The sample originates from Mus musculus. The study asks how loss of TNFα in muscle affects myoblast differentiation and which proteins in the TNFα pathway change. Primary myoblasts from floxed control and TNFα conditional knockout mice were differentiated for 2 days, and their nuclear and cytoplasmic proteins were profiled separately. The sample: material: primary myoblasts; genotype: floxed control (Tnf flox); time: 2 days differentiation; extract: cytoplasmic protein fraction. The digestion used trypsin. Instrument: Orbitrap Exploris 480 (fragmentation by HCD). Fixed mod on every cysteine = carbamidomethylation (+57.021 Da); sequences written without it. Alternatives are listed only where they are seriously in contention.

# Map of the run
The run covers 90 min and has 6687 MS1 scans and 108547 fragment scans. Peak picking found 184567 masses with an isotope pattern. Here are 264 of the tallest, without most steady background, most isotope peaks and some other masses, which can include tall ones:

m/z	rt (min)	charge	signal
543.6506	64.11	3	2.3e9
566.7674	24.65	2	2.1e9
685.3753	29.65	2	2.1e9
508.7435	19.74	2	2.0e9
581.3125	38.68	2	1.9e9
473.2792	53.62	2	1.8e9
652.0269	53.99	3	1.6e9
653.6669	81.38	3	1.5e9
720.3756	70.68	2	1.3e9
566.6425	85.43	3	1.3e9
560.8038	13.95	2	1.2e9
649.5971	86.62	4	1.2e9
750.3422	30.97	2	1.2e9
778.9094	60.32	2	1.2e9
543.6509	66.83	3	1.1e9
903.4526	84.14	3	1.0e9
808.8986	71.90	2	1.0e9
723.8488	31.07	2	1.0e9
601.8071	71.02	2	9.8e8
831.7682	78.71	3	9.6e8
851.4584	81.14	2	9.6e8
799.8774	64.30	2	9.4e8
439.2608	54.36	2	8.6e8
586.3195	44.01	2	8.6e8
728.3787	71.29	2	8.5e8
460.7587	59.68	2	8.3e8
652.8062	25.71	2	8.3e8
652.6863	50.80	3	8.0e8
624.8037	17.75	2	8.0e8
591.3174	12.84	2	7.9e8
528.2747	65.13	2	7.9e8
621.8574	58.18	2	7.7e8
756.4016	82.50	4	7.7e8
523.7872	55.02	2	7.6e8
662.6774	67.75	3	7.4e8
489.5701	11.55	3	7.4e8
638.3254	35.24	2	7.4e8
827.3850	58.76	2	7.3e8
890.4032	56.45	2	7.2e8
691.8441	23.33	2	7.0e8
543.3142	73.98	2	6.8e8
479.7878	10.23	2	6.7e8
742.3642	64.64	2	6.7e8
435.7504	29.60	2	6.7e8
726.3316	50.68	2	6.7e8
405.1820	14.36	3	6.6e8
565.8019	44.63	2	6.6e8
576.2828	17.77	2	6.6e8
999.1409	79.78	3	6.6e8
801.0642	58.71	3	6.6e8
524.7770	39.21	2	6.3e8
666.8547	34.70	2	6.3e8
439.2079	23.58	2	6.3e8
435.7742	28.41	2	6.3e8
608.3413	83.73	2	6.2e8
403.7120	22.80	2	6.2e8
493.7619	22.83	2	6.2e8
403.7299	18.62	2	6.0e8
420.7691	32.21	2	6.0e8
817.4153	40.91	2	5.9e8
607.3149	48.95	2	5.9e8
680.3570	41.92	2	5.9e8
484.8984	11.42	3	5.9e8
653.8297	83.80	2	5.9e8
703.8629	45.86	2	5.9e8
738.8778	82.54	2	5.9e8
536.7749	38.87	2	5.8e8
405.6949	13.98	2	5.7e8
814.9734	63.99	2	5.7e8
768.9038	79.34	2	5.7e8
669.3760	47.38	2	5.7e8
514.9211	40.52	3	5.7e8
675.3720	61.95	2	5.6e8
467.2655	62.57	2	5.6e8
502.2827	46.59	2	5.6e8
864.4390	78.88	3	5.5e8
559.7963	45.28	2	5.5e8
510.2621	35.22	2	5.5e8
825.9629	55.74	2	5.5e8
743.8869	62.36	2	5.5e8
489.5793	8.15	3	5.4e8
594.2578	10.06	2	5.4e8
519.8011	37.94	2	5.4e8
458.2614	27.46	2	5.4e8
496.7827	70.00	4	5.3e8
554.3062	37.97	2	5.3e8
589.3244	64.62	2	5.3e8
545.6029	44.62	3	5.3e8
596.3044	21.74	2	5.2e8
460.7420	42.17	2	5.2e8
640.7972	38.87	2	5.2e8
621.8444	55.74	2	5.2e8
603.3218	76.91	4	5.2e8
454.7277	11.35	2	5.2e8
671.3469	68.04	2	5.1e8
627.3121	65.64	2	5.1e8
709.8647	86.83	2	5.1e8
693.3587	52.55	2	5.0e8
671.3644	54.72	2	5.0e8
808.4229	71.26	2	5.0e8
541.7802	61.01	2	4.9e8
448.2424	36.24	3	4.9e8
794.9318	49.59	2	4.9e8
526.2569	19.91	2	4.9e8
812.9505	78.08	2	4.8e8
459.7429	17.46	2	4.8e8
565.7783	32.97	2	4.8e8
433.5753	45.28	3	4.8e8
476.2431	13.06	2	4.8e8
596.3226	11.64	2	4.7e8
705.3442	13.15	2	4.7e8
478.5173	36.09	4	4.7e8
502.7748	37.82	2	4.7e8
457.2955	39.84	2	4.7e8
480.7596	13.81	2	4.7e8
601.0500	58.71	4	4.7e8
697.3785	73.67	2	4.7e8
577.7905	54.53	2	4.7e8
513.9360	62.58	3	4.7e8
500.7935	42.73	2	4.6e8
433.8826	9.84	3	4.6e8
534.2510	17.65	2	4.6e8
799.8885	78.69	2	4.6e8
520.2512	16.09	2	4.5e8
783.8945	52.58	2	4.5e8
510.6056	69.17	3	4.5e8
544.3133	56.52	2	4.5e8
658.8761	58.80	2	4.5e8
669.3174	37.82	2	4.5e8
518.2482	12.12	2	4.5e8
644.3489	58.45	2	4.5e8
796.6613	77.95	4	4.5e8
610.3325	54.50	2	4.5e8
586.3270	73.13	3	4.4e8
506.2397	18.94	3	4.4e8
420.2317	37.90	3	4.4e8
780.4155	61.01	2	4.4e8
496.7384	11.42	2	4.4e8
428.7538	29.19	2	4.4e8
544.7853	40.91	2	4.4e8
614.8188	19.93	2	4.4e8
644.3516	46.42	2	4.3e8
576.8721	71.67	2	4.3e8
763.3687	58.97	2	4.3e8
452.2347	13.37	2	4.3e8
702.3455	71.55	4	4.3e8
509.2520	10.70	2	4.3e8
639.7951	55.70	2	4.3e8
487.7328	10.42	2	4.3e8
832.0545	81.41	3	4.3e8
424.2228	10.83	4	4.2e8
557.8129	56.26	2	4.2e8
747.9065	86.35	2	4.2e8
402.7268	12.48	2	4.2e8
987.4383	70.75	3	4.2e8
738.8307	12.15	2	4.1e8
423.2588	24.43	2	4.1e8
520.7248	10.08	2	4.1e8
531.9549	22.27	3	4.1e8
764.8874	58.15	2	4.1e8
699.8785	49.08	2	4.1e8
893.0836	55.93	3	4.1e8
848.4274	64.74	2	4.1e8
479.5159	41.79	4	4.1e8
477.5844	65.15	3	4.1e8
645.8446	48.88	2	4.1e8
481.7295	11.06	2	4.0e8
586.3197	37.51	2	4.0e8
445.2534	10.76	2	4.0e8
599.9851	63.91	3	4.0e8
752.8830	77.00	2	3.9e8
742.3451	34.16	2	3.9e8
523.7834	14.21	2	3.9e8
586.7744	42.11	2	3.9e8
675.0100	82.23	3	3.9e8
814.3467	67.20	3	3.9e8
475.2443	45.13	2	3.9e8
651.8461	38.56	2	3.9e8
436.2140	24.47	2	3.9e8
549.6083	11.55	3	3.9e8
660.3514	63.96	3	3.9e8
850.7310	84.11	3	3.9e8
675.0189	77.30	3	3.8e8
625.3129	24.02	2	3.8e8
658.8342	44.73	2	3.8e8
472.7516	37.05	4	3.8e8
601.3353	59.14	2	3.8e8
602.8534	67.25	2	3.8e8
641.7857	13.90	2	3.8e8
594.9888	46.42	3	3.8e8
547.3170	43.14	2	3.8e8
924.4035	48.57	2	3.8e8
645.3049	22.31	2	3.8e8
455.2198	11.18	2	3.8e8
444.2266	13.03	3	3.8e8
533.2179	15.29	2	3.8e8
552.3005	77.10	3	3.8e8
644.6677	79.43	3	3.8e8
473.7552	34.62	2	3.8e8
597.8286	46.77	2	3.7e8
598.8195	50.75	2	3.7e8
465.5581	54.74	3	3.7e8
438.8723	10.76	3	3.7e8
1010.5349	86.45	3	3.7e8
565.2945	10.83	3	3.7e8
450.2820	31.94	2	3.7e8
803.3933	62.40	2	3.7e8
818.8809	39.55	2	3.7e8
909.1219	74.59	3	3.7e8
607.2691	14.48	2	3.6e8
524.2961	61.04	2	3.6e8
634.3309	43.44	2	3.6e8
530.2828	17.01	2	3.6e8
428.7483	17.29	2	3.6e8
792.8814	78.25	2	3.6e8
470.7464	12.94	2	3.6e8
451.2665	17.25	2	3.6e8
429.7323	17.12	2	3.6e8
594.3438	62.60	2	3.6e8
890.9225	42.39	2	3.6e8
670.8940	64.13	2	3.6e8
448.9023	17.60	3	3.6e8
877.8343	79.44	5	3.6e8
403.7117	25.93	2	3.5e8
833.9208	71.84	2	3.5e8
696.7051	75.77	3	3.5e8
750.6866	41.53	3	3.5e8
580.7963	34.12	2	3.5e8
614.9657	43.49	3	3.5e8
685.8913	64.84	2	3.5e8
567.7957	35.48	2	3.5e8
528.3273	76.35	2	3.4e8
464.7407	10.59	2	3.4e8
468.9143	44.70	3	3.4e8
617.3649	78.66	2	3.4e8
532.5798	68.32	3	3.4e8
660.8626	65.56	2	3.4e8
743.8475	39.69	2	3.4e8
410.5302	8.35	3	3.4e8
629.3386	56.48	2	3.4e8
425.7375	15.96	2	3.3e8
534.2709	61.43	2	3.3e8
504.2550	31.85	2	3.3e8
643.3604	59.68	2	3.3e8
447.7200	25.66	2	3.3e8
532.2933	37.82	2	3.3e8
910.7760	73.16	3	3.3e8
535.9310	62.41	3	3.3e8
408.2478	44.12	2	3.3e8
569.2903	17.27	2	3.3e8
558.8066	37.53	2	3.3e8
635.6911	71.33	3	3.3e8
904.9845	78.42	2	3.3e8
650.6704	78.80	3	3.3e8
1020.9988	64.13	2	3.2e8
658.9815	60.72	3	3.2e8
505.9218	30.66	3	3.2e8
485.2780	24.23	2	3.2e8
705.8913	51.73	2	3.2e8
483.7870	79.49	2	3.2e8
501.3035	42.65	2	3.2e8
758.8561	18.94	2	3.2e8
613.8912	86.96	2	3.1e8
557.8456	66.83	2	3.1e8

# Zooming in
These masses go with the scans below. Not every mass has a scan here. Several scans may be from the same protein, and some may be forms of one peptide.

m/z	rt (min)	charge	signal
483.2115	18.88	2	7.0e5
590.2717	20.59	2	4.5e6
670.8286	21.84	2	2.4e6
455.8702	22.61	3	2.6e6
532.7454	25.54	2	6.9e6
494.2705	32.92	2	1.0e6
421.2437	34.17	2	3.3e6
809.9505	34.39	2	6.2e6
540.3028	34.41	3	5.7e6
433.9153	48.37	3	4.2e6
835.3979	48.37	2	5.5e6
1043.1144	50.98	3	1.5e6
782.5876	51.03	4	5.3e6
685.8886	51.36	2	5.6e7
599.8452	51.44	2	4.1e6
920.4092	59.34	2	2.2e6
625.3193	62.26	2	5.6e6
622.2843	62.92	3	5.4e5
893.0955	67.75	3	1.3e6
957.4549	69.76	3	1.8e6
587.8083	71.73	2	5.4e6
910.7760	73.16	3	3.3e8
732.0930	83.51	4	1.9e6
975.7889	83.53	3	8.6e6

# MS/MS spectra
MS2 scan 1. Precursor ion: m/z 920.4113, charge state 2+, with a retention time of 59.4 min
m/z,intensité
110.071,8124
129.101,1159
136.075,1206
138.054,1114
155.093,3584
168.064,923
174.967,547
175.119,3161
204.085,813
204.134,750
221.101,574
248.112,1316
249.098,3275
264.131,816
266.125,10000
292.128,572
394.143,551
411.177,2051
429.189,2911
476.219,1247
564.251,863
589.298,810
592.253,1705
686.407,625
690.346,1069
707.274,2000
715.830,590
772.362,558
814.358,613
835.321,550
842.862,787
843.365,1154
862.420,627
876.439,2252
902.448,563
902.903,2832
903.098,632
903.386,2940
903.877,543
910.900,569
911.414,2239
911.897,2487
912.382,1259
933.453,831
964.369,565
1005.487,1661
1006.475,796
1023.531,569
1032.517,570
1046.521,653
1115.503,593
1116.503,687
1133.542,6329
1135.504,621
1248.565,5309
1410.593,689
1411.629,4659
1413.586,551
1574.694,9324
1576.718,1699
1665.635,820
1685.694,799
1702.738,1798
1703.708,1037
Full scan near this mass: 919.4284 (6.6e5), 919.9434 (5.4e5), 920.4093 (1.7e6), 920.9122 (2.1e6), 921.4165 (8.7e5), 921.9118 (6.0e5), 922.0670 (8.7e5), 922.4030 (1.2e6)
Proposed sequence: HQYYN(+0.98)QEWTLWDR
Confidence in the match: 0.99
Peaks accounted for:
- H immonium, 110.071
- Y immonium, 136.075
- y1, 175.119
- b2-H2O, 248.112
- b2-NH3, 249.098
- b2, 266.125
- QY internal, 292.128
- b3-H2O, 411.177
- b3, 429.189
- y3, 476.219
- b4, 592.253
- y5, 690.346
- b5, 707.274
- y12-H2O^2, 842.862
- y12-NH3^2, 843.365
- y6, 876.439
- precursor-H2O^2, 911.414
- precursor-NH3^2, 911.897
- b7, 964.369
- y7, 1005.487
- y8-NH3, 1116.503
- y8, 1133.542
- y9, 1248.565
- y10, 1411.629
- y11, 1574.694
- y12, 1702.738

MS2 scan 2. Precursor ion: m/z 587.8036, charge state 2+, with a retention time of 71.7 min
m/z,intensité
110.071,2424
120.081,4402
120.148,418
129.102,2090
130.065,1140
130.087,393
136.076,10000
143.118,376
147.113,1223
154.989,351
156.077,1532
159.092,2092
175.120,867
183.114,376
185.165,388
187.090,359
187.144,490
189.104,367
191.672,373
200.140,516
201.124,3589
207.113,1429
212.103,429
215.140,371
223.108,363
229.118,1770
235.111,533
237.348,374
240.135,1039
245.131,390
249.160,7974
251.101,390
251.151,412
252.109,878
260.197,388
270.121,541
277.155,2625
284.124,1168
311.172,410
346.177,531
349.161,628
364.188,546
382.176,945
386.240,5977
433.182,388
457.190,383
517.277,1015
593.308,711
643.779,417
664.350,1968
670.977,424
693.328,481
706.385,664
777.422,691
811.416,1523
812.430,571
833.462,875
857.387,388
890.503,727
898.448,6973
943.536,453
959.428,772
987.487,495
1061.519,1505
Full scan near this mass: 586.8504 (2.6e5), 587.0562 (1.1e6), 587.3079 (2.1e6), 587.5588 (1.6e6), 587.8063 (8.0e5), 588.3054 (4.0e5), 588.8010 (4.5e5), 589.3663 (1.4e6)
Proposed sequence: LYSFFMPAAK
Confidence in the match: 0.99
Peaks accounted for:
- F immonium, 120.081
- y1-H2O, 129.102
- y1-NH3, 130.087
- Y immonium, 136.076
- y1, 147.113
- y2-H2O, 200.140
- y2-NH3, 201.124
- YS-CO internal, 223.108
- PAA internal, 240.135
- a2, 249.160
- YS internal, 251.101
- b2, 277.155
- b3-H2O, 346.177
- b3, 364.188
- SFF internal, 382.176
- y4, 386.240
- y5, 517.277
- y6, 664.350
- y7, 811.416
- y8, 898.448
- y9, 1061.519

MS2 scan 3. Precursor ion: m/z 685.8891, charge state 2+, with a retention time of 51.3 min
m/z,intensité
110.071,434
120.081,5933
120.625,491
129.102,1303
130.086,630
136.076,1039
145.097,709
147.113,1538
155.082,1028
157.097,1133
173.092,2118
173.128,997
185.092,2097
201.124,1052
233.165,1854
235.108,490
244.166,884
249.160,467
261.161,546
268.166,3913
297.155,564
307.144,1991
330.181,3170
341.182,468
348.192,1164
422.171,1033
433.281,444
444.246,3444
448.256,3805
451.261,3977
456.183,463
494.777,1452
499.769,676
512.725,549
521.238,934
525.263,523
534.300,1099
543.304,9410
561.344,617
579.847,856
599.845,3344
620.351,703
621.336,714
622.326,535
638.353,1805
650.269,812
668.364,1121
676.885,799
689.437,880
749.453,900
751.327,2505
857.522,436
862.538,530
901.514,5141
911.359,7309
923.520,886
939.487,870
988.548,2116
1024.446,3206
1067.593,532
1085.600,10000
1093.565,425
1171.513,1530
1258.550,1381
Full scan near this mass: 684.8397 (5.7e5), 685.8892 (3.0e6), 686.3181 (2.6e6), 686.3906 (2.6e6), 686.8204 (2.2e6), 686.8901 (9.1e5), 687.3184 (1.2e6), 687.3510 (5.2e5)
Proposed sequence: ATLPSPDKLPGFK
Confidence in the match: 0.99
Peaks accounted for:
- F immonium, 120.081
- y1-H2O, 129.102
- y1-NH3, 130.086
- a2, 145.097
- y1, 147.113
- b2-H2O, 155.082
- PS-CO internal, 157.097
- b2, 173.092
- PS internal, 185.092
- b3-H2O, 268.166
- PDK internal, 341.182
- y4, 448.256
- y8^2, 451.261
- y9^2, 494.777
- PSPDK internal, 525.263
- y10-H2O^2, 534.300
- y10^2, 543.304
- y5, 561.344
- y11^2, 599.845
- PSPDKL internal, 638.353
- precursor-H2O^2, 676.885
- y6, 689.437
- y8, 901.514
- b9, 923.520
- y9, 988.548
- y10-H2O, 1067.593
- y10, 1085.600
Apparently also in the isolation window: LSFICTEVDCK (2+), giving b2 201.124, y2 307.144, b3 348.192, y3 422.171, y4 521.238, y6 751.327, y7 911.359, y8 1024.446, y9 1171.513, y10 1258.550

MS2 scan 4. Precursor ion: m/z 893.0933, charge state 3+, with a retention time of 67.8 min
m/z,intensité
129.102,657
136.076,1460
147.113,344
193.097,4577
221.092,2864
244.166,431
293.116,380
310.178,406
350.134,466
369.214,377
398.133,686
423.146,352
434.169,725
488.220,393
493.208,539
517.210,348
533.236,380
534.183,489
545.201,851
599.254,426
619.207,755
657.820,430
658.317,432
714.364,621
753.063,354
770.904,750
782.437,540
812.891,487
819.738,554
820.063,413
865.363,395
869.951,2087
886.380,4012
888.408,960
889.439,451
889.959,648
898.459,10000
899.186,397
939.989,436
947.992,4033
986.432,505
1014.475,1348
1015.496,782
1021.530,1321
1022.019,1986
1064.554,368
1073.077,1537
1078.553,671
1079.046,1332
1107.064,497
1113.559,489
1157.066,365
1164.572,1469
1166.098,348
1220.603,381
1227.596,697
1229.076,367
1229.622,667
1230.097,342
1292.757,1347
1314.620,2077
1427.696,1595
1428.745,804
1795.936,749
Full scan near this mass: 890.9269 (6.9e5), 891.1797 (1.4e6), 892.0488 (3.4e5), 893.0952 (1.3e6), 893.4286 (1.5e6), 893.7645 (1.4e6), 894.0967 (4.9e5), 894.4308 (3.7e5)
Proposed sequence: GYEN(+0.98)GNFVGPTIISNVKPSMTCYK
Confidence in the match: 0.98
Peaks accounted for:
- y1-H2O, 129.102
- Y immonium, 136.076
- y1, 147.113
- a2, 193.097
- b2, 221.092
- YE internal, 293.116
- y2, 310.178
- b3, 350.134
- GPTI internal, 369.214
- N(+0.98)GNF internal, 434.169
- b6-NH3, 619.207
- y11^2, 657.820
- y11^2 iso1, 658.317
- y12^2, 714.364
- y13^2, 770.904
- y22^3, 819.738
- y15^2, 869.951
- y7, 886.380
- y16-H2O^2, 889.439
- y16-NH3^2, 889.959
- y16^2, 898.459
- y17^2, 947.992
- y8, 1014.475
- y18^2, 1021.530
- y19^2, 1078.553
- y19^2 iso1, 1079.046
- y20^2, 1107.064
- y9, 1113.559
- y21^2, 1164.572
- y22-NH3^2, 1220.603
- y10, 1227.596
- y22^2, 1229.076
- y11, 1314.620
- y12, 1427.696
- y16, 1795.936

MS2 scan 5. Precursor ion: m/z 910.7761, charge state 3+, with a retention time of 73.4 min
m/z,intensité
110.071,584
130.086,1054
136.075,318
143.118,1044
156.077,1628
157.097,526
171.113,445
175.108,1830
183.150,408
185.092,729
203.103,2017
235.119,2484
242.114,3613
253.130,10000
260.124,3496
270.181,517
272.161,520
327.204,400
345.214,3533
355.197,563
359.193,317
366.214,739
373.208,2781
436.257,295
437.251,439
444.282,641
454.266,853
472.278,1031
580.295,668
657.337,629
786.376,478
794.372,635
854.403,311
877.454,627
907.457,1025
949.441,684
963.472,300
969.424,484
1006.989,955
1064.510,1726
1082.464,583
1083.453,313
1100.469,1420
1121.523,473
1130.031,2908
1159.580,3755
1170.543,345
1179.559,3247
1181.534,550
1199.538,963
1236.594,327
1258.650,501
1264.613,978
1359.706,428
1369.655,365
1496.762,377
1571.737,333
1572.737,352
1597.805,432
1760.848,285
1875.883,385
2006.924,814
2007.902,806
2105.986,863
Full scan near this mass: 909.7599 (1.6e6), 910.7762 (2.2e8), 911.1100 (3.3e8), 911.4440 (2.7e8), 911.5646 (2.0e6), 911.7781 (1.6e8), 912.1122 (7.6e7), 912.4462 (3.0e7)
Proposed sequence: unknown

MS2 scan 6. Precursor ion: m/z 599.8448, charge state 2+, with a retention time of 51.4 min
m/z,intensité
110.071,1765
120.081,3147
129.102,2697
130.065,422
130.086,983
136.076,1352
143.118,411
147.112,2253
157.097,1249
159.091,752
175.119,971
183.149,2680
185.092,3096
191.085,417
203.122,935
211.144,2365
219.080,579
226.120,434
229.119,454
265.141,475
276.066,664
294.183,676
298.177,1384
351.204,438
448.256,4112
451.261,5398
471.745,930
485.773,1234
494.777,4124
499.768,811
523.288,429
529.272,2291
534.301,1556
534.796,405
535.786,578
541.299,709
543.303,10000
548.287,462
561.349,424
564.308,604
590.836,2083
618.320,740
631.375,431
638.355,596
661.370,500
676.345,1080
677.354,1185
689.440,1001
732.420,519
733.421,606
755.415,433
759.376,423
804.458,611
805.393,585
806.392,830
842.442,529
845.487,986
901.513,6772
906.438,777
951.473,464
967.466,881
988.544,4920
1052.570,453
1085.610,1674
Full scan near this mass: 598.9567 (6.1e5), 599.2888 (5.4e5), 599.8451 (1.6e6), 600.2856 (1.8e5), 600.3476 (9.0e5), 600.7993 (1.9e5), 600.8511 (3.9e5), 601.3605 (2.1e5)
Relative to scan 3, this peptide measures about 172.09 Da lighter. Recurring here: scan 3's y5, y6, y8, y8^2, y9, y9^2, y10 and y10^2.
Proposed sequence: LPSPDKLPGFK
Confidence in the match: 0.99
Peaks accounted for:
- F immonium, 120.081
- y1-H2O, 129.102
- y1-NH3, 130.086
- y1, 147.112
- PS-CO internal, 157.097
- a2, 183.149
- PS internal, 185.092
- b2, 211.144
- y2, 294.183
- b3, 298.177
- y3, 351.204
- y4, 448.256
- y8^2, 451.261
- y9-H2O^2, 485.773
- y9^2, 494.777
- y10-H2O^2, 534.301
- y10-NH3^2, 534.796
- y10^2, 543.303
- y5, 561.349
- precursor-H2O^2, 590.836
- b6, 638.355
- y6, 689.440
- b7-H2O, 733.421
- y7, 804.458
- y8, 901.513
- y9, 988.544
- b10, 1052.570
- y10, 1085.610

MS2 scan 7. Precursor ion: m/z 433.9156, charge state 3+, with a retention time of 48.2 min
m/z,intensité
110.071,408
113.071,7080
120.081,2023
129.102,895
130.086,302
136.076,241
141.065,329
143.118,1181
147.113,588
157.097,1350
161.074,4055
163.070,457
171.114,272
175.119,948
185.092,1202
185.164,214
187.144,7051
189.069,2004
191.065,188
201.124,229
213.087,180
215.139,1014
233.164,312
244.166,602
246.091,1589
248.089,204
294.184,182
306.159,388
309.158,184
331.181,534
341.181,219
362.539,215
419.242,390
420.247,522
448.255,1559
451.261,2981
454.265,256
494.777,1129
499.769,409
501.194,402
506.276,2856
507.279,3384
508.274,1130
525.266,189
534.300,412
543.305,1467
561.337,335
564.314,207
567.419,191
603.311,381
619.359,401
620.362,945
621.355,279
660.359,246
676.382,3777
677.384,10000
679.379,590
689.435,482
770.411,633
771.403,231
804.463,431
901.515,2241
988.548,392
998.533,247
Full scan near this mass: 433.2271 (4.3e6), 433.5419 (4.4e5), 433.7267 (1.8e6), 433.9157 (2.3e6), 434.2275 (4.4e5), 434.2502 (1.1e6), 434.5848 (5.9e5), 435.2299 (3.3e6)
Relative to scan 3, this peptide measures about 71.04 Da lighter. Shared peaks include scan 3's y4, y5, y6, y8, y8^2, y9, y9^2 and y10^2.
Proposed sequence: TLPSPDKLPGFK
Confidence in the match: 0.99
Peaks accounted for:
- F immonium, 120.081
- y1-H2O, 129.102
- y1-NH3, 130.086
- y1, 147.113
- a2, 187.144
- b2, 215.139
- y2, 294.184
- PDK internal, 341.181
- y10^3, 362.539
- y4, 448.255
- y8^2, 451.261
- PDKL internal, 454.265
- y9^2, 494.777
- PSPDK internal, 525.266
- y10-H2O^2, 534.300
- y10^2, 543.305
- y5, 561.337
- y6, 689.435
- y7, 804.463
- y8, 901.515
- y9, 988.548

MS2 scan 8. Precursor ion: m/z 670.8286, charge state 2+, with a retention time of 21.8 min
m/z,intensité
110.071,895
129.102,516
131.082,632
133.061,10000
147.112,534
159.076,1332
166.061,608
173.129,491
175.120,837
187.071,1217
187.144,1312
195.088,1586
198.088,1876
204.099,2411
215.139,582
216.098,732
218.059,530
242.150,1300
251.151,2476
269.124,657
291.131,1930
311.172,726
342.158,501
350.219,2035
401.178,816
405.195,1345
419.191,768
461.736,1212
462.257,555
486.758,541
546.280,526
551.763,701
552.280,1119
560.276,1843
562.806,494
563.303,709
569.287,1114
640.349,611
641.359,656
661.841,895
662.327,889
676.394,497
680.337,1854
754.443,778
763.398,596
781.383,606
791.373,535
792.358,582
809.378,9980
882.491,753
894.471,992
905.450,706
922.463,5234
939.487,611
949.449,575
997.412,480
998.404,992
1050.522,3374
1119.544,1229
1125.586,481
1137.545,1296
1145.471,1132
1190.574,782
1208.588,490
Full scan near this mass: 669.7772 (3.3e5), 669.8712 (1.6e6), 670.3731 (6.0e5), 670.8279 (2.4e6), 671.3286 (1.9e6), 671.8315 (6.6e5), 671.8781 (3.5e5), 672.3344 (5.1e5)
Proposed sequence: IHVSDQELQSAN
Confidence in the match: 0.99
Peaks accounted for:
- H immonium, 110.071
- SA-CO internal, 131.082
- y1, 133.061
- SA internal, 159.076
- y2-NH3, 187.071
- QS-H2O internal, 198.088
- y2, 204.099
- QS internal, 216.098
- LQ internal, 242.150
- b2, 251.151
- y3, 291.131
- b3, 350.219
- y4-H2O, 401.178
- b7^2, 405.195
- y4, 419.191
- b8^2, 461.736
- b5, 552.280
- b10-H2O^2, 560.276
- b10^2, 569.287
- b6-H2O, 662.327
- b6, 680.337
- a7, 781.383
- b7-H2O, 791.373
- b7-NH3, 792.358
- b7, 809.378
- a8, 894.471
- b8, 922.463
- b9, 1050.522
- b10-H2O, 1119.544
- b10, 1137.545
- b11-H2O, 1190.574
- b11, 1208.588

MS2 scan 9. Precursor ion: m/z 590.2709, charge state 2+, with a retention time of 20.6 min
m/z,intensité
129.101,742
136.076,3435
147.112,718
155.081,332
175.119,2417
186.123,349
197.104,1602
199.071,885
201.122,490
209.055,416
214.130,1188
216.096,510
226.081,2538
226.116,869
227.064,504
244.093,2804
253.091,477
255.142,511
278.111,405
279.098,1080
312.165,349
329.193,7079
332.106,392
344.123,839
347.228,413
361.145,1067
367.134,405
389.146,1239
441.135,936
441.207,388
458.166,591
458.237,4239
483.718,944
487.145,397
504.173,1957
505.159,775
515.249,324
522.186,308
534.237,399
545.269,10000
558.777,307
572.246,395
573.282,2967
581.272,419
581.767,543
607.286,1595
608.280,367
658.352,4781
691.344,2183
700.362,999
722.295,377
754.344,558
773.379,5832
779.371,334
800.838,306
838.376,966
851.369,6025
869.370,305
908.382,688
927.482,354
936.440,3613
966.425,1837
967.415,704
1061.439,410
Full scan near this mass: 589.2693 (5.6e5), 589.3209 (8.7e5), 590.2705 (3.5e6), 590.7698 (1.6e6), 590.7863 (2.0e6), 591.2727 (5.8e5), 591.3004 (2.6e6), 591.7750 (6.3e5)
Proposed sequence: ENYDISPADR
Confidence in the match: 0.99
Peaks accounted for:
- Y immonium, 136.076
- y1, 175.119
- IS internal, 201.122
- a2, 216.096
- b2-H2O, 226.081
- b2-NH3, 227.064
- b2, 244.093
- YD internal, 279.098
- b3-H2O, 389.146
- y4-NH3, 441.207
- y4, 458.237
- b4-H2O, 504.173
- b4-NH3, 505.159
- b4, 522.186
- y5, 545.269
- y6, 658.352
- b6, 722.295
- y7, 773.379
- y8, 936.440

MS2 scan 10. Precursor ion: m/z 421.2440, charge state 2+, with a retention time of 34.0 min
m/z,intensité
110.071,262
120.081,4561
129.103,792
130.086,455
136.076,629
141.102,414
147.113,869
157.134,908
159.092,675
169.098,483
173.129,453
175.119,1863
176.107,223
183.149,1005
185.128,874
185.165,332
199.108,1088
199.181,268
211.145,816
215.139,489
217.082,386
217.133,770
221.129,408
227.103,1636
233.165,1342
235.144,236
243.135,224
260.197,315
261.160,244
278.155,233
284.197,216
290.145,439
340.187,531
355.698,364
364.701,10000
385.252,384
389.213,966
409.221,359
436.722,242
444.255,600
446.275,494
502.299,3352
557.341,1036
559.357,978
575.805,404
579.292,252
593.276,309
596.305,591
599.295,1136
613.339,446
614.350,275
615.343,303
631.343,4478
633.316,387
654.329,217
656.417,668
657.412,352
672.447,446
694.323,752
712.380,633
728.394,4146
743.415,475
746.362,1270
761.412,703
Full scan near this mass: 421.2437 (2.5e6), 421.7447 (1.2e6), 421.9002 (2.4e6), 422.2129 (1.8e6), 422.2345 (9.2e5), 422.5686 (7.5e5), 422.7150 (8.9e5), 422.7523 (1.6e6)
Proposed sequence: LPELVDR
Confidence in the match: 0.99
Peaks accounted for:
- y1, 175.119
- a2, 183.149
- PE-CO internal, 199.108
- b2, 211.145
- EL-CO internal, 215.139
- PE internal, 227.103
- EL internal, 243.135
- y2, 290.145
- b3, 340.187
- y6-H2O^2, 355.698
- y6^2, 364.701
- y3, 389.213
- y4, 502.299
- y5, 631.343
- y6, 728.394

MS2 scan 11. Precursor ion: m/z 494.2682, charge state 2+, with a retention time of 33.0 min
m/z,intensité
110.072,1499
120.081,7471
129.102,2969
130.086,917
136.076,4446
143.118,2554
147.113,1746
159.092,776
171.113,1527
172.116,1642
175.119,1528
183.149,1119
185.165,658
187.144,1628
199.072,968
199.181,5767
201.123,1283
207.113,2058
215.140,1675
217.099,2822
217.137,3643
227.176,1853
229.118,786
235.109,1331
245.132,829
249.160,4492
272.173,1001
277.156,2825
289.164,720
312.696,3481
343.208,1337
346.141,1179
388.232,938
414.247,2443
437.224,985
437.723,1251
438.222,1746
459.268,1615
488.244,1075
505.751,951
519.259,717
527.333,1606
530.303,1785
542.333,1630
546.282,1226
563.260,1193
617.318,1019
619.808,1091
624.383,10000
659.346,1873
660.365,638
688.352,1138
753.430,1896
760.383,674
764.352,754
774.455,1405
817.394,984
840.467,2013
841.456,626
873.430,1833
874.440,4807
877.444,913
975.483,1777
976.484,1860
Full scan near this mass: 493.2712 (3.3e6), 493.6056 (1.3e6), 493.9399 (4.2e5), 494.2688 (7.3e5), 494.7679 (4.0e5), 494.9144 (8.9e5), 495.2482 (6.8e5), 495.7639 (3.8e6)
Proposed sequence: FSEPLAAPR
Confidence in the match: 0.99
Peaks accounted for:
- F immonium, 120.081
- y1, 175.119
- a2, 207.113
- b2-H2O, 217.099
- b2, 235.109
- y2, 272.173
- y6^2, 312.696
- y3, 343.208
- b3-H2O, 346.141
- y4, 414.247
- y5, 527.333
- y6, 624.383
- y7, 753.430
- y8, 840.467

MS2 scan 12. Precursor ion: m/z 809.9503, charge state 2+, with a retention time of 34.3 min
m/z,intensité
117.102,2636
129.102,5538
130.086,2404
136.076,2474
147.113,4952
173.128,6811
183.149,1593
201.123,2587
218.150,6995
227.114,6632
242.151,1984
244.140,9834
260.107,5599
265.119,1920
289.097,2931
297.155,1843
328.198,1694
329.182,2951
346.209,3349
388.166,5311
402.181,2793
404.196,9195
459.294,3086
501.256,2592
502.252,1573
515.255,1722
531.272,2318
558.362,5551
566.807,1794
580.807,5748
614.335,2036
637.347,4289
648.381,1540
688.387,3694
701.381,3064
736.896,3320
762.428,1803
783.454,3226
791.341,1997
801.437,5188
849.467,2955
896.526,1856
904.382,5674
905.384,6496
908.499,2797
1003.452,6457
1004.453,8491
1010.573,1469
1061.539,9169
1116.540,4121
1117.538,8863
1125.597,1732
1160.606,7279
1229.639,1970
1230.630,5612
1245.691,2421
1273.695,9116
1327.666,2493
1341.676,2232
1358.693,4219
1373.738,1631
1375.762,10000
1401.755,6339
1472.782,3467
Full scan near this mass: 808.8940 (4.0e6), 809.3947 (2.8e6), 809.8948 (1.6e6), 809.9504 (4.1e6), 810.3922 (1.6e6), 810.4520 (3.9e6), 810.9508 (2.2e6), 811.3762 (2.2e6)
Proposed sequence: SRPPPINSPDVLQAK
Confidence in the match: 0.99
Peaks accounted for:
- y1-H2O, 129.102
- y1-NH3, 130.086
- y1, 147.113
- y2-NH3, 201.123
- y2, 218.150
- b2-NH3, 227.114
- LQ internal, 242.151
- b2, 244.140
- y3-H2O, 328.198
- y3-NH3, 329.182
- y3, 346.209
- y4, 459.294
- b10^2, 531.272
- y5, 558.362
- b11^2, 580.807
- b12^2, 637.347
- b6, 648.381
- y13^2, 688.387
- b13^2, 701.381
- b14^2, 736.896
- b7, 762.428
- precursor-NH3^2, 801.437
- b8, 849.467
- b10, 1061.539
- b11, 1160.606
- a12, 1245.691
- b12, 1273.695
- y13, 1375.762
- b13, 1401.755
- b14, 1472.782
Apparently also in the isolation window: VCQLLVNEQEPCK (2+), giving b2 260.107, b3 388.166, y3 404.196, b5 614.335, y7 904.382, y8 1003.452, y9 1116.540

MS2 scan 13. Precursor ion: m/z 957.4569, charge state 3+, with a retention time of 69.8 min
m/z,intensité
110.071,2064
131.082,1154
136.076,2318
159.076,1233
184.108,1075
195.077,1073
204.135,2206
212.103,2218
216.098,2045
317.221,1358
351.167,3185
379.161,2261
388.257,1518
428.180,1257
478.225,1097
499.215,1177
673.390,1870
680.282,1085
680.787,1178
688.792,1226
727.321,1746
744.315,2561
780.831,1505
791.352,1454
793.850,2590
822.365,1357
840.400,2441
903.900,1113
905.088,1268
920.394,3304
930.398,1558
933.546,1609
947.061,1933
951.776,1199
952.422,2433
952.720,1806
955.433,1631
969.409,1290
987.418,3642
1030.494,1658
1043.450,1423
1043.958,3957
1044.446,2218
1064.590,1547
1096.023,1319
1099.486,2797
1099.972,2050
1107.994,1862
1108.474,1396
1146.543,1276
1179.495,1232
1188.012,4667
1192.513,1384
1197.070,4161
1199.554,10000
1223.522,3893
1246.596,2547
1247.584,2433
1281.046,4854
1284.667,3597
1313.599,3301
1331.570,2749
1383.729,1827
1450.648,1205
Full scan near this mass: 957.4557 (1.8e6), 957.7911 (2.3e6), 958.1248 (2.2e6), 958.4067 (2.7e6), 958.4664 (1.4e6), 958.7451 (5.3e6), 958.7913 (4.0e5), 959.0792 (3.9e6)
Proposed sequence: SAGYVTTMHCGGHQVGYMFLGEVALGK
Confidence in the match: 0.99
Peaks accounted for:
- H immonium, 110.071
- a2, 131.082
- Y immonium, 136.076
- b2, 159.076
- y2, 204.135
- b3, 216.098
- y3, 317.221
- a4, 351.167
- b4, 379.161
- y4, 388.257
- b5, 478.225
- y7, 673.390
- b13^2, 680.282
- b13^2 iso1, 680.787
- b14^2, 744.315
- b15^2, 793.850
- b16^2, 822.365
- b17^2, 903.900
- b9-H2O, 930.398
- y9, 933.546
- precursor-NH3^3, 951.776
- b18^2, 969.409
- y19^2, 1030.494
- y10, 1064.590
- y20^2, 1096.023
- b20^2, 1099.486
- b10, 1108.474
- y21^2, 1146.543
- b22^2, 1192.513
- y22^2, 1197.070
- y23^2, 1246.596
- y12, 1284.667
- y13, 1383.729

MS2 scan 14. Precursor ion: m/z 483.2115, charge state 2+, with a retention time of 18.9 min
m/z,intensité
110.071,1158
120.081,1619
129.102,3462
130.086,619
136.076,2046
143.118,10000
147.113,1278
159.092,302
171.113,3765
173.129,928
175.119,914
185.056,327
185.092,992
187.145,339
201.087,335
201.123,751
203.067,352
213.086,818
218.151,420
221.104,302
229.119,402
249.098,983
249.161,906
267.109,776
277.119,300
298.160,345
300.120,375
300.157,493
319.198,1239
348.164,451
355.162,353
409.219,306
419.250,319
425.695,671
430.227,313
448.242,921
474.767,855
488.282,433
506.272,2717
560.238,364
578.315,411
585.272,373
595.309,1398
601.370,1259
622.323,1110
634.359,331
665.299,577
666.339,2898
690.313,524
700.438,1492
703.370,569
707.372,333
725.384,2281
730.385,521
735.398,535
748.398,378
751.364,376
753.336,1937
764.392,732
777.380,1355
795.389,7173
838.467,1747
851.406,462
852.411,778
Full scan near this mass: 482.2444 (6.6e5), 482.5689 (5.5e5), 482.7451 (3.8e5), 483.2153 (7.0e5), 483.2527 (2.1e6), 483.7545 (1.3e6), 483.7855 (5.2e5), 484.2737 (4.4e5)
Proposed sequence: DPSCPFSR
Confidence in the match: 0.75
Peaks accounted for:
- F immonium, 120.081
- y1, 175.119
- a2, 185.092
- b2, 213.086
- b3, 300.120
- y3, 409.219
- y7^2, 425.695
- y4, 506.272
- y6, 753.336

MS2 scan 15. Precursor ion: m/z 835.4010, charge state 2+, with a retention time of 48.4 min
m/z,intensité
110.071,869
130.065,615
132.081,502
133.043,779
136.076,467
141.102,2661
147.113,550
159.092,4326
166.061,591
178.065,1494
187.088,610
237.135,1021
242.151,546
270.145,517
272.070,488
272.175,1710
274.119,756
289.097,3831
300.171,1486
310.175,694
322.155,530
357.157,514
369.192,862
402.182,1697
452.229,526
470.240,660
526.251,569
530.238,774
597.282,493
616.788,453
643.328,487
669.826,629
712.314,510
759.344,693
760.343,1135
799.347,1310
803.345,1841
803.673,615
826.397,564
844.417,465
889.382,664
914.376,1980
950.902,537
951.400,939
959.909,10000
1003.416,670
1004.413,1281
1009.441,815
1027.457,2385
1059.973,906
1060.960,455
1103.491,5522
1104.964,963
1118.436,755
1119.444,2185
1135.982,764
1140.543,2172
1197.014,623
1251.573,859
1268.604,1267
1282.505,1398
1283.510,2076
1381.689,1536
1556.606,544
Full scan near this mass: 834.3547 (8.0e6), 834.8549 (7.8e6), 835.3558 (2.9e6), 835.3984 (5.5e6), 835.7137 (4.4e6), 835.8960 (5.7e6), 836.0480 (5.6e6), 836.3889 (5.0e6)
Proposed sequence: CQLQLLDSGESEYK
Confidence in the match: 0.90
Peaks accounted for:
- a1, 133.043
- Y immonium, 136.076
- y1, 147.113
- b2-NH3, 272.070
- b2, 289.097
- y2, 310.175
- b3, 402.182
- y4, 526.251
- b4, 530.238
- b5, 643.328
- y6, 712.314
- y7, 799.347
- y8, 914.376
- y9-H2O, 1009.441
- y9, 1027.457
- y10, 1140.543
- y11-NH3, 1251.573
- y11, 1268.604
- y12, 1381.689

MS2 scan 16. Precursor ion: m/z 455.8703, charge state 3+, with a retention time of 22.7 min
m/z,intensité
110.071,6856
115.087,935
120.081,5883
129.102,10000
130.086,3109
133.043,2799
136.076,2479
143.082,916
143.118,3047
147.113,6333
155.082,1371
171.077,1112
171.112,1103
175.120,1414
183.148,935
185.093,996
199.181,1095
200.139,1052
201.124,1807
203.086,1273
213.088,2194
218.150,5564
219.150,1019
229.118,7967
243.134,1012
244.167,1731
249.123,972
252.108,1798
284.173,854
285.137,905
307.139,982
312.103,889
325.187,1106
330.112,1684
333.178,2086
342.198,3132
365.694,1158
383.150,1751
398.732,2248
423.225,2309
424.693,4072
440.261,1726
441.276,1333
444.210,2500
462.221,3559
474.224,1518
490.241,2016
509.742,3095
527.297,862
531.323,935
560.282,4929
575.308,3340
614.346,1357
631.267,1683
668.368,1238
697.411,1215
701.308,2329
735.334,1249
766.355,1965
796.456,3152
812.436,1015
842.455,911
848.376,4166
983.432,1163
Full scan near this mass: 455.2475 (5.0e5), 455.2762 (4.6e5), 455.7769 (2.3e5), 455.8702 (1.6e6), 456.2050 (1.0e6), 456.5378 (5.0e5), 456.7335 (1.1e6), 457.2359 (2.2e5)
Proposed sequence: MNHFTCLEDAK
Confidence in the match: 0.99
Peaks accounted for:
- H immonium, 110.071
- F immonium, 120.081
- y1-H2O, 129.102
- y1-NH3, 130.086
- C(cam) immonium, 133.043
- y1, 147.113
- y2-H2O, 200.139
- y2-NH3, 201.124
- y2, 218.150
- y3, 333.178
- b3, 383.150
- y4-H2O, 444.210
- y4, 462.221
- y5, 575.308
- b5, 631.267
- y6, 735.334

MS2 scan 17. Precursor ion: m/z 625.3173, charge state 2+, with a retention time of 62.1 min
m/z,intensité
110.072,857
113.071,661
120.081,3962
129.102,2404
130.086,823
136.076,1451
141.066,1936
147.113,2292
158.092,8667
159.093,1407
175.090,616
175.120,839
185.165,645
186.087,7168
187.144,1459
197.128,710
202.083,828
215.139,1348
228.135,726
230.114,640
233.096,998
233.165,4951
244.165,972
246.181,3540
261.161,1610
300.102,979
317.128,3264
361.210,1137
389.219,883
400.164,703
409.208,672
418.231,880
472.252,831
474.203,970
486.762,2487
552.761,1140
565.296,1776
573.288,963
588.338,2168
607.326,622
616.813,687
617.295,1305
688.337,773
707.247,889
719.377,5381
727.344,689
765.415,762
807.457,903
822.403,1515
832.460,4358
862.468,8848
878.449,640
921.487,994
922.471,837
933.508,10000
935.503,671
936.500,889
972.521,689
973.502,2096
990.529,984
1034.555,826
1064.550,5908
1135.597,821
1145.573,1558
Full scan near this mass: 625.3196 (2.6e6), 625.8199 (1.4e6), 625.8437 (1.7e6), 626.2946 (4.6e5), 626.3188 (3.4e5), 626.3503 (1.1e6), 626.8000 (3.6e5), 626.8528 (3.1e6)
Proposed sequence: NAMTLMNLDVK
Confidence in the match: 0.99
Peaks accounted for:
- y1-H2O, 129.102
- y1-NH3, 130.086
- y1, 147.113
- a2, 158.092
- b2, 186.087
- TL-CO internal, 187.144
- TL-H2O internal, 197.128
- TL internal, 215.139
- NL internal, 228.135
- MT internal, 233.096
- y2, 246.181
- b3-NH3, 300.102
- b3, 317.128
- y3, 361.210
- b4-H2O, 400.164
- MNLD internal, 474.203
- y5, 588.338
- y6, 719.377
- y7, 832.460
- y8, 933.508
- y9, 1064.550

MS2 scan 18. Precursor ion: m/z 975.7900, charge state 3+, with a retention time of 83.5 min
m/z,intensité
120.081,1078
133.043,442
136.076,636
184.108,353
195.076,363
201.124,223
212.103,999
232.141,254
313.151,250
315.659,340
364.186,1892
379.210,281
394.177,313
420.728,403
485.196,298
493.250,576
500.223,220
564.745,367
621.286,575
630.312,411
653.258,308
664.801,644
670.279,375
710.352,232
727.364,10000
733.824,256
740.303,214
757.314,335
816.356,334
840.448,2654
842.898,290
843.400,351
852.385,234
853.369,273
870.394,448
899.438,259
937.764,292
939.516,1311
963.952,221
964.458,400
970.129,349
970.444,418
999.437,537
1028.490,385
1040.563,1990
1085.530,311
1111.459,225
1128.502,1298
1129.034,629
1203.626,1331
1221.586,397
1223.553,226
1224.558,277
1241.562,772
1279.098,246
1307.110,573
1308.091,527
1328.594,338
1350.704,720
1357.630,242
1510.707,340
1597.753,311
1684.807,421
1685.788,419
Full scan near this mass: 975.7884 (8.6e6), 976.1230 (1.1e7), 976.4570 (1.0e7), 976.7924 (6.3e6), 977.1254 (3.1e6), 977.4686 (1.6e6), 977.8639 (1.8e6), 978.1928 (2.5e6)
Proposed sequence: NPTGDGQSLEELSSCFYTVIPHNFGR
Confidence in the match: 0.98
Peaks accounted for:
- F immonium, 120.081
- C(cam) immonium, 133.043
- Y immonium, 136.076
- a2, 184.108
- b2-NH3, 195.076
- SL internal, 201.124
- b2, 212.103
- y2, 232.141
- b3, 313.151
- y5^2, 315.659
- y6^2, 364.186
- y3, 379.210
- y7^2, 420.728
- b5, 485.196
- y4, 493.250
- y5, 630.312
- b7-NH3, 653.258
- b7, 670.279
- y6, 727.364
- b8, 757.314
- y7, 840.448
- y14^2, 842.898
- y14^2 iso1, 843.400
- b9-H2O, 852.385
- b9-NH3, 853.369
- b9, 870.394
- y15^2, 899.438
- y8, 939.516
- y16^2, 963.952
- y16^2 iso1, 964.458
- b10, 999.437
- y17^2, 1028.490
- y9, 1040.563
- b11-NH3, 1111.459
- y10, 1203.626
- b12-H2O, 1223.553
- b12-H2O iso1, 1224.558
- b12, 1241.562
- y23^2, 1307.110
- b13, 1328.594
- y11, 1350.704
- y24^2, 1357.630
- y12, 1510.707
- y13, 1597.753
- y14, 1684.807

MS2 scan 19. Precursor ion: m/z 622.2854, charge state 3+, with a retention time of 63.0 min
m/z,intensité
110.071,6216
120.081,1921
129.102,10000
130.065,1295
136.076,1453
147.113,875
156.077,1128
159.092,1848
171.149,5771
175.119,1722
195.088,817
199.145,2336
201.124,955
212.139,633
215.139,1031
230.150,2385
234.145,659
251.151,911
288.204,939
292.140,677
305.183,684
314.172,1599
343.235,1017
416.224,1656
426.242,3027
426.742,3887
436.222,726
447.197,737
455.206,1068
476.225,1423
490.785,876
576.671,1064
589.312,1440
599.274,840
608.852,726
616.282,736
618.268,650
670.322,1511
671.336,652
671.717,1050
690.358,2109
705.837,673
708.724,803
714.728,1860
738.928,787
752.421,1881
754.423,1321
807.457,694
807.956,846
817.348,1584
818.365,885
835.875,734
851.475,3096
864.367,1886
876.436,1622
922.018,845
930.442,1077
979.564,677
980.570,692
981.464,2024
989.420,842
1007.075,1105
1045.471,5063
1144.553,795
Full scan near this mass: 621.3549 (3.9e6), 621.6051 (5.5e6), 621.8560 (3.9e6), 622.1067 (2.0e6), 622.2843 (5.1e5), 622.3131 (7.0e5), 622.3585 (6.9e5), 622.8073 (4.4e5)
Compared with scan 1, the neutral mass is about 25.03 Da heavier. The peaks in common include that scan's y1, y3, y5 and y6.
Proposed sequence: (+26.02)-HQYYNQEWTLWDR
Confidence in the match: 0.75
Peaks accounted for:
- H immonium, 110.071
- Y immonium, 136.076
- W immonium, 159.092
- y1, 175.119
- b2, 292.140
- b3, 455.206
- y3, 476.225
- y4, 589.312
- precursor-H2O^3, 616.282
- b4, 618.268
- y5, 690.358
- y10^2, 705.837
- y6, 876.436
- b7, 989.420

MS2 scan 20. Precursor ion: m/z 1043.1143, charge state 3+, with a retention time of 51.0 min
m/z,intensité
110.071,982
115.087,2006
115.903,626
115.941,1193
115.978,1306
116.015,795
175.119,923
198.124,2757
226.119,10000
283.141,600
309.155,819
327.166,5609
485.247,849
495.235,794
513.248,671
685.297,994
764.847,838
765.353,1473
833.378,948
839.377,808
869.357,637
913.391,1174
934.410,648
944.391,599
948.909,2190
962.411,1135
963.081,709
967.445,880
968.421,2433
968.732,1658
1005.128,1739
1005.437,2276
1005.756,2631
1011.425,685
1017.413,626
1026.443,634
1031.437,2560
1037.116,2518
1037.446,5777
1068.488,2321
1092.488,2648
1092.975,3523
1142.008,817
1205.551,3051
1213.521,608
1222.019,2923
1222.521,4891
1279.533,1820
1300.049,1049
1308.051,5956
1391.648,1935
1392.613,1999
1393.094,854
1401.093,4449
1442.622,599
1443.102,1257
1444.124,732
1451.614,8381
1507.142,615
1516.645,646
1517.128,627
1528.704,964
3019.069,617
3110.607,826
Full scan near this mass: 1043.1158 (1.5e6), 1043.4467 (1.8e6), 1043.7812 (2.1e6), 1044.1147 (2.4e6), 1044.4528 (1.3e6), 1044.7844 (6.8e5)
Proposed sequence: PQTWGDCVTWACHHWHTQYCNNIR
Confidence in the match: 0.99
Peaks accounted for:
- H immonium, 110.071
- y1, 175.119
- a2, 198.124
- b2, 226.119
- b3-H2O, 309.155
- b3, 327.166
- b4-H2O, 495.235
- b4, 513.248
- b6, 685.297
- y11^2, 764.847
- y11^2 iso1, 765.353
- y12^2, 833.378
- y6, 839.377
- y13^2, 913.391
- b8, 944.391
- y14^2, 948.909
- y7, 967.445
- precursor-H2O^3, 1037.116
- precursor-NH3^3, 1037.446
- y8, 1068.488
- y16^2, 1092.488
- y17^2, 1142.008
- y9, 1205.551
- b10-H2O, 1213.521
- y18^2, 1222.019
- y18^2 iso1, 1222.521
- y19^2, 1279.533
- y20^2, 1308.051
- y10, 1391.648
- y21^2, 1401.093
- y22-H2O^2, 1442.622
- y22-NH3^2, 1443.102
- y22^2, 1451.614
- y23-NH3^2, 1507.142
- y11, 1528.704

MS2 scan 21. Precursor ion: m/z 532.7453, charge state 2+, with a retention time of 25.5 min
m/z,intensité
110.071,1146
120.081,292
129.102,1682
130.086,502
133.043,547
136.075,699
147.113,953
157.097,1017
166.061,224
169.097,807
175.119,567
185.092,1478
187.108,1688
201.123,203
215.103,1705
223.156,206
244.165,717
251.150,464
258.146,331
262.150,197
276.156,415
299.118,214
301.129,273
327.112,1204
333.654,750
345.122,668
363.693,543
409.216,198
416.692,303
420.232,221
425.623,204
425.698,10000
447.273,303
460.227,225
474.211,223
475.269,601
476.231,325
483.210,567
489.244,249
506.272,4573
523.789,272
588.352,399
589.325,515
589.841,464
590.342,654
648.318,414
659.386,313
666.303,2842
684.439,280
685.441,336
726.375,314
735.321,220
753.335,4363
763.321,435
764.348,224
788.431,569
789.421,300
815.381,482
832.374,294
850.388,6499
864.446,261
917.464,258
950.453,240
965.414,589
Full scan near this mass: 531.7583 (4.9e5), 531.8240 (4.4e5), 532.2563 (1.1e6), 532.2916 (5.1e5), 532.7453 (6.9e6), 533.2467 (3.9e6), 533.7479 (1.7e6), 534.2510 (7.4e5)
Proposed sequence: VDPSCPFSR
Confidence in the match: 0.99
Peaks accounted for:
- F immonium, 120.081
- C(cam) immonium, 133.043
- PS-CO internal, 157.097
- y1, 175.119
- PS internal, 185.092
- a2, 187.108
- b2, 215.103
- y2, 262.150
- PSC-H2O internal, 327.112
- y5^2, 333.654
- PSC internal, 345.122
- y3, 409.216
- y7-H2O^2, 416.692
- y7^2, 425.698
- y8-H2O^2, 474.211
- y8^2, 483.210
- y4-NH3, 489.244
- y4, 506.272
- y5, 666.303
- y6-H2O, 735.321
- y6, 753.335
- y7-H2O, 832.374
- y7, 850.388
- y8, 965.414

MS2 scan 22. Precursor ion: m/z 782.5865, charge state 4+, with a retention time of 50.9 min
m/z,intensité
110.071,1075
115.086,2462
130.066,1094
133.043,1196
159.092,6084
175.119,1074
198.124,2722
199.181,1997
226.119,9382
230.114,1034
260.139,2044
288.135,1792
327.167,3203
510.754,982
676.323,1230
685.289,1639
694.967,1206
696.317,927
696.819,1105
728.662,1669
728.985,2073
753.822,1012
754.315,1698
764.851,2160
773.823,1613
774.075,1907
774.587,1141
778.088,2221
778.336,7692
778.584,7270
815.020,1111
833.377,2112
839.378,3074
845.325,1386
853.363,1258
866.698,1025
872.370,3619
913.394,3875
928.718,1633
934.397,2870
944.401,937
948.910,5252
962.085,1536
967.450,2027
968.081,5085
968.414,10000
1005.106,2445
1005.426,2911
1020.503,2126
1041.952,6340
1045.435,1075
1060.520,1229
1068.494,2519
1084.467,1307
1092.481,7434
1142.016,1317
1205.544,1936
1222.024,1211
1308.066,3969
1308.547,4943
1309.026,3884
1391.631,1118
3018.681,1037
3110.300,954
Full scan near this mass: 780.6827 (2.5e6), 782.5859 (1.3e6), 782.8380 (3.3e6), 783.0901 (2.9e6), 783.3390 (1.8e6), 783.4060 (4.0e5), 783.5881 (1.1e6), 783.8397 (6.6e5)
The same neutral mass as scan 20, in a different charge state and at about the same time. Shared peaks include scan 20's y11^2, y12^2, y13^2, y14^2, y16^2, y17^2, y18^2 and y20^2.
Proposed sequence: PQTWGDCVTWACHHWHTQYCNNIR
Confidence in the match: 0.99
Peaks accounted for:
- H immonium, 110.071
- C(cam) immonium, 133.043
- W immonium, 159.092
- y1, 175.119
- a2, 198.124
- b2, 226.119
- QT internal, 230.114
- TW-CO internal, 260.139
- TW internal, 288.135
- b3, 327.167
- y5, 676.323
- b6, 685.289
- y15^3, 694.967
- y10^2, 696.317
- y10^2 iso1, 696.819
- y16^3, 728.662
- y11^2, 764.851
- precursor-H2O^4, 778.088
- precursor-NH3^4, 778.336
- precursor-NH3^4 iso1, 778.584
- y18^3, 815.020
- y12^2, 833.377
- y6, 839.378
- b7, 845.325
- y19^3, 853.363
- y20^3, 872.370
- y13^2, 913.394
- y21^3, 934.397
- b8, 944.401
- y14^2, 948.910
- y7, 967.450
- y22^3, 968.081
- y22^3 iso1, 968.414
- y15^2, 1041.952
- b9, 1045.435
- y8, 1068.494
- y16^2, 1092.481
- y17^2, 1142.016
- y9, 1205.544
- y18^2, 1222.024
- y20^2, 1308.066
- y10, 1391.631

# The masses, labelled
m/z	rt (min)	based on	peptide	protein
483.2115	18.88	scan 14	DPSCPFSR (uncertain)	Parp3, if the peptide is right
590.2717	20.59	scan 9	ENYDISPADR	Uba1
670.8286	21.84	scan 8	IHVSDQELQSAN	Uba1
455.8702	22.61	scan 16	MNHFTCLEDAK	Parp3
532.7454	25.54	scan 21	VDPSCPFSR	Parp3
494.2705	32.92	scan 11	FSEPLAAPR	Uba1
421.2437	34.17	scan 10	LPELVDR	Aldh6a1
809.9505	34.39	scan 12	SRPPPINSPDVLQAK	Parp3
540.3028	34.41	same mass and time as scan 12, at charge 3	SRPPPINSPDVLQAK	Parp3
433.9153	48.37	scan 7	TLPSPDKLPGFK	Uba1
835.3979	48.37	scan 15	CQLQLLDSGESEYK	Parp3
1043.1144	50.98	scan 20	PQTWGDCVTWACHHWHTQYCNNIR	Uba1
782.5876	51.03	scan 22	PQTWGDCVTWACHHWHTQYCNNIR	Uba1
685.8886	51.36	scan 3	ATLPSPDKLPGFK	Uba1
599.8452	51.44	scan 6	LPSPDKLPGFK	Uba1
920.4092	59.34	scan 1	HQYYN(+0.98)QEWTLWDR	Uba1
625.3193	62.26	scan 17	NAMTLMNLDVK	Parp3
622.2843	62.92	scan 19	(+26.02)-HQYYNQEWTLWDR (uncertain)	Uba1, if the peptide is right
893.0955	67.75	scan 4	GYEN(+0.98)GNFVGPTIISNVKPSMTCYK	Aldh6a1
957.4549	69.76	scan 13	SAGYVTTMHCGGHQVGYMFLGEVALGK	Parp3
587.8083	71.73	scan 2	LYSFFMPAAK	Uba1
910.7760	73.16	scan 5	not assigned	-
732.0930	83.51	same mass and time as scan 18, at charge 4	NPTGDGQSLEELSSCFYTVIPHNFGR	Parp3
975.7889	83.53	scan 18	NPTGDGQSLEELSSCFYTVIPHNFGR	Parp3

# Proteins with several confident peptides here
- Scans 1, 2, 3, 6, 7, 8, 9, 11, 20 and 22: 9 peptides of Ubiquitin-like modifier-activating enzyme 1 (Uba1, Q02053). These scans cover residues 700-723, 807-818, 831-843, 871-880, 936-957 and 997-1006 of its 1058 residues. Scan 19 may belong here too.
- Scans 4 and 10: 2 peptides of Methylmalonate-semialdehyde/malonate-semialdehyde dehydrogenase [acylating], mitochondrial (Aldh6a1, Q9EQ20). These scans cover residues 333-339 and 392-415 of its 535 residues.
- Scans 12, 13, 15, 16, 17, 18 and 21: 7 peptides of Protein mono-ADP-ribosyltransferase PARP3 (Parp3, Q3ULW8). These scans cover residues 46-54, 109-119, 203-213, 241-281, 324-337 and 422-448 of its 533 residues. Scan 14 may belong here too.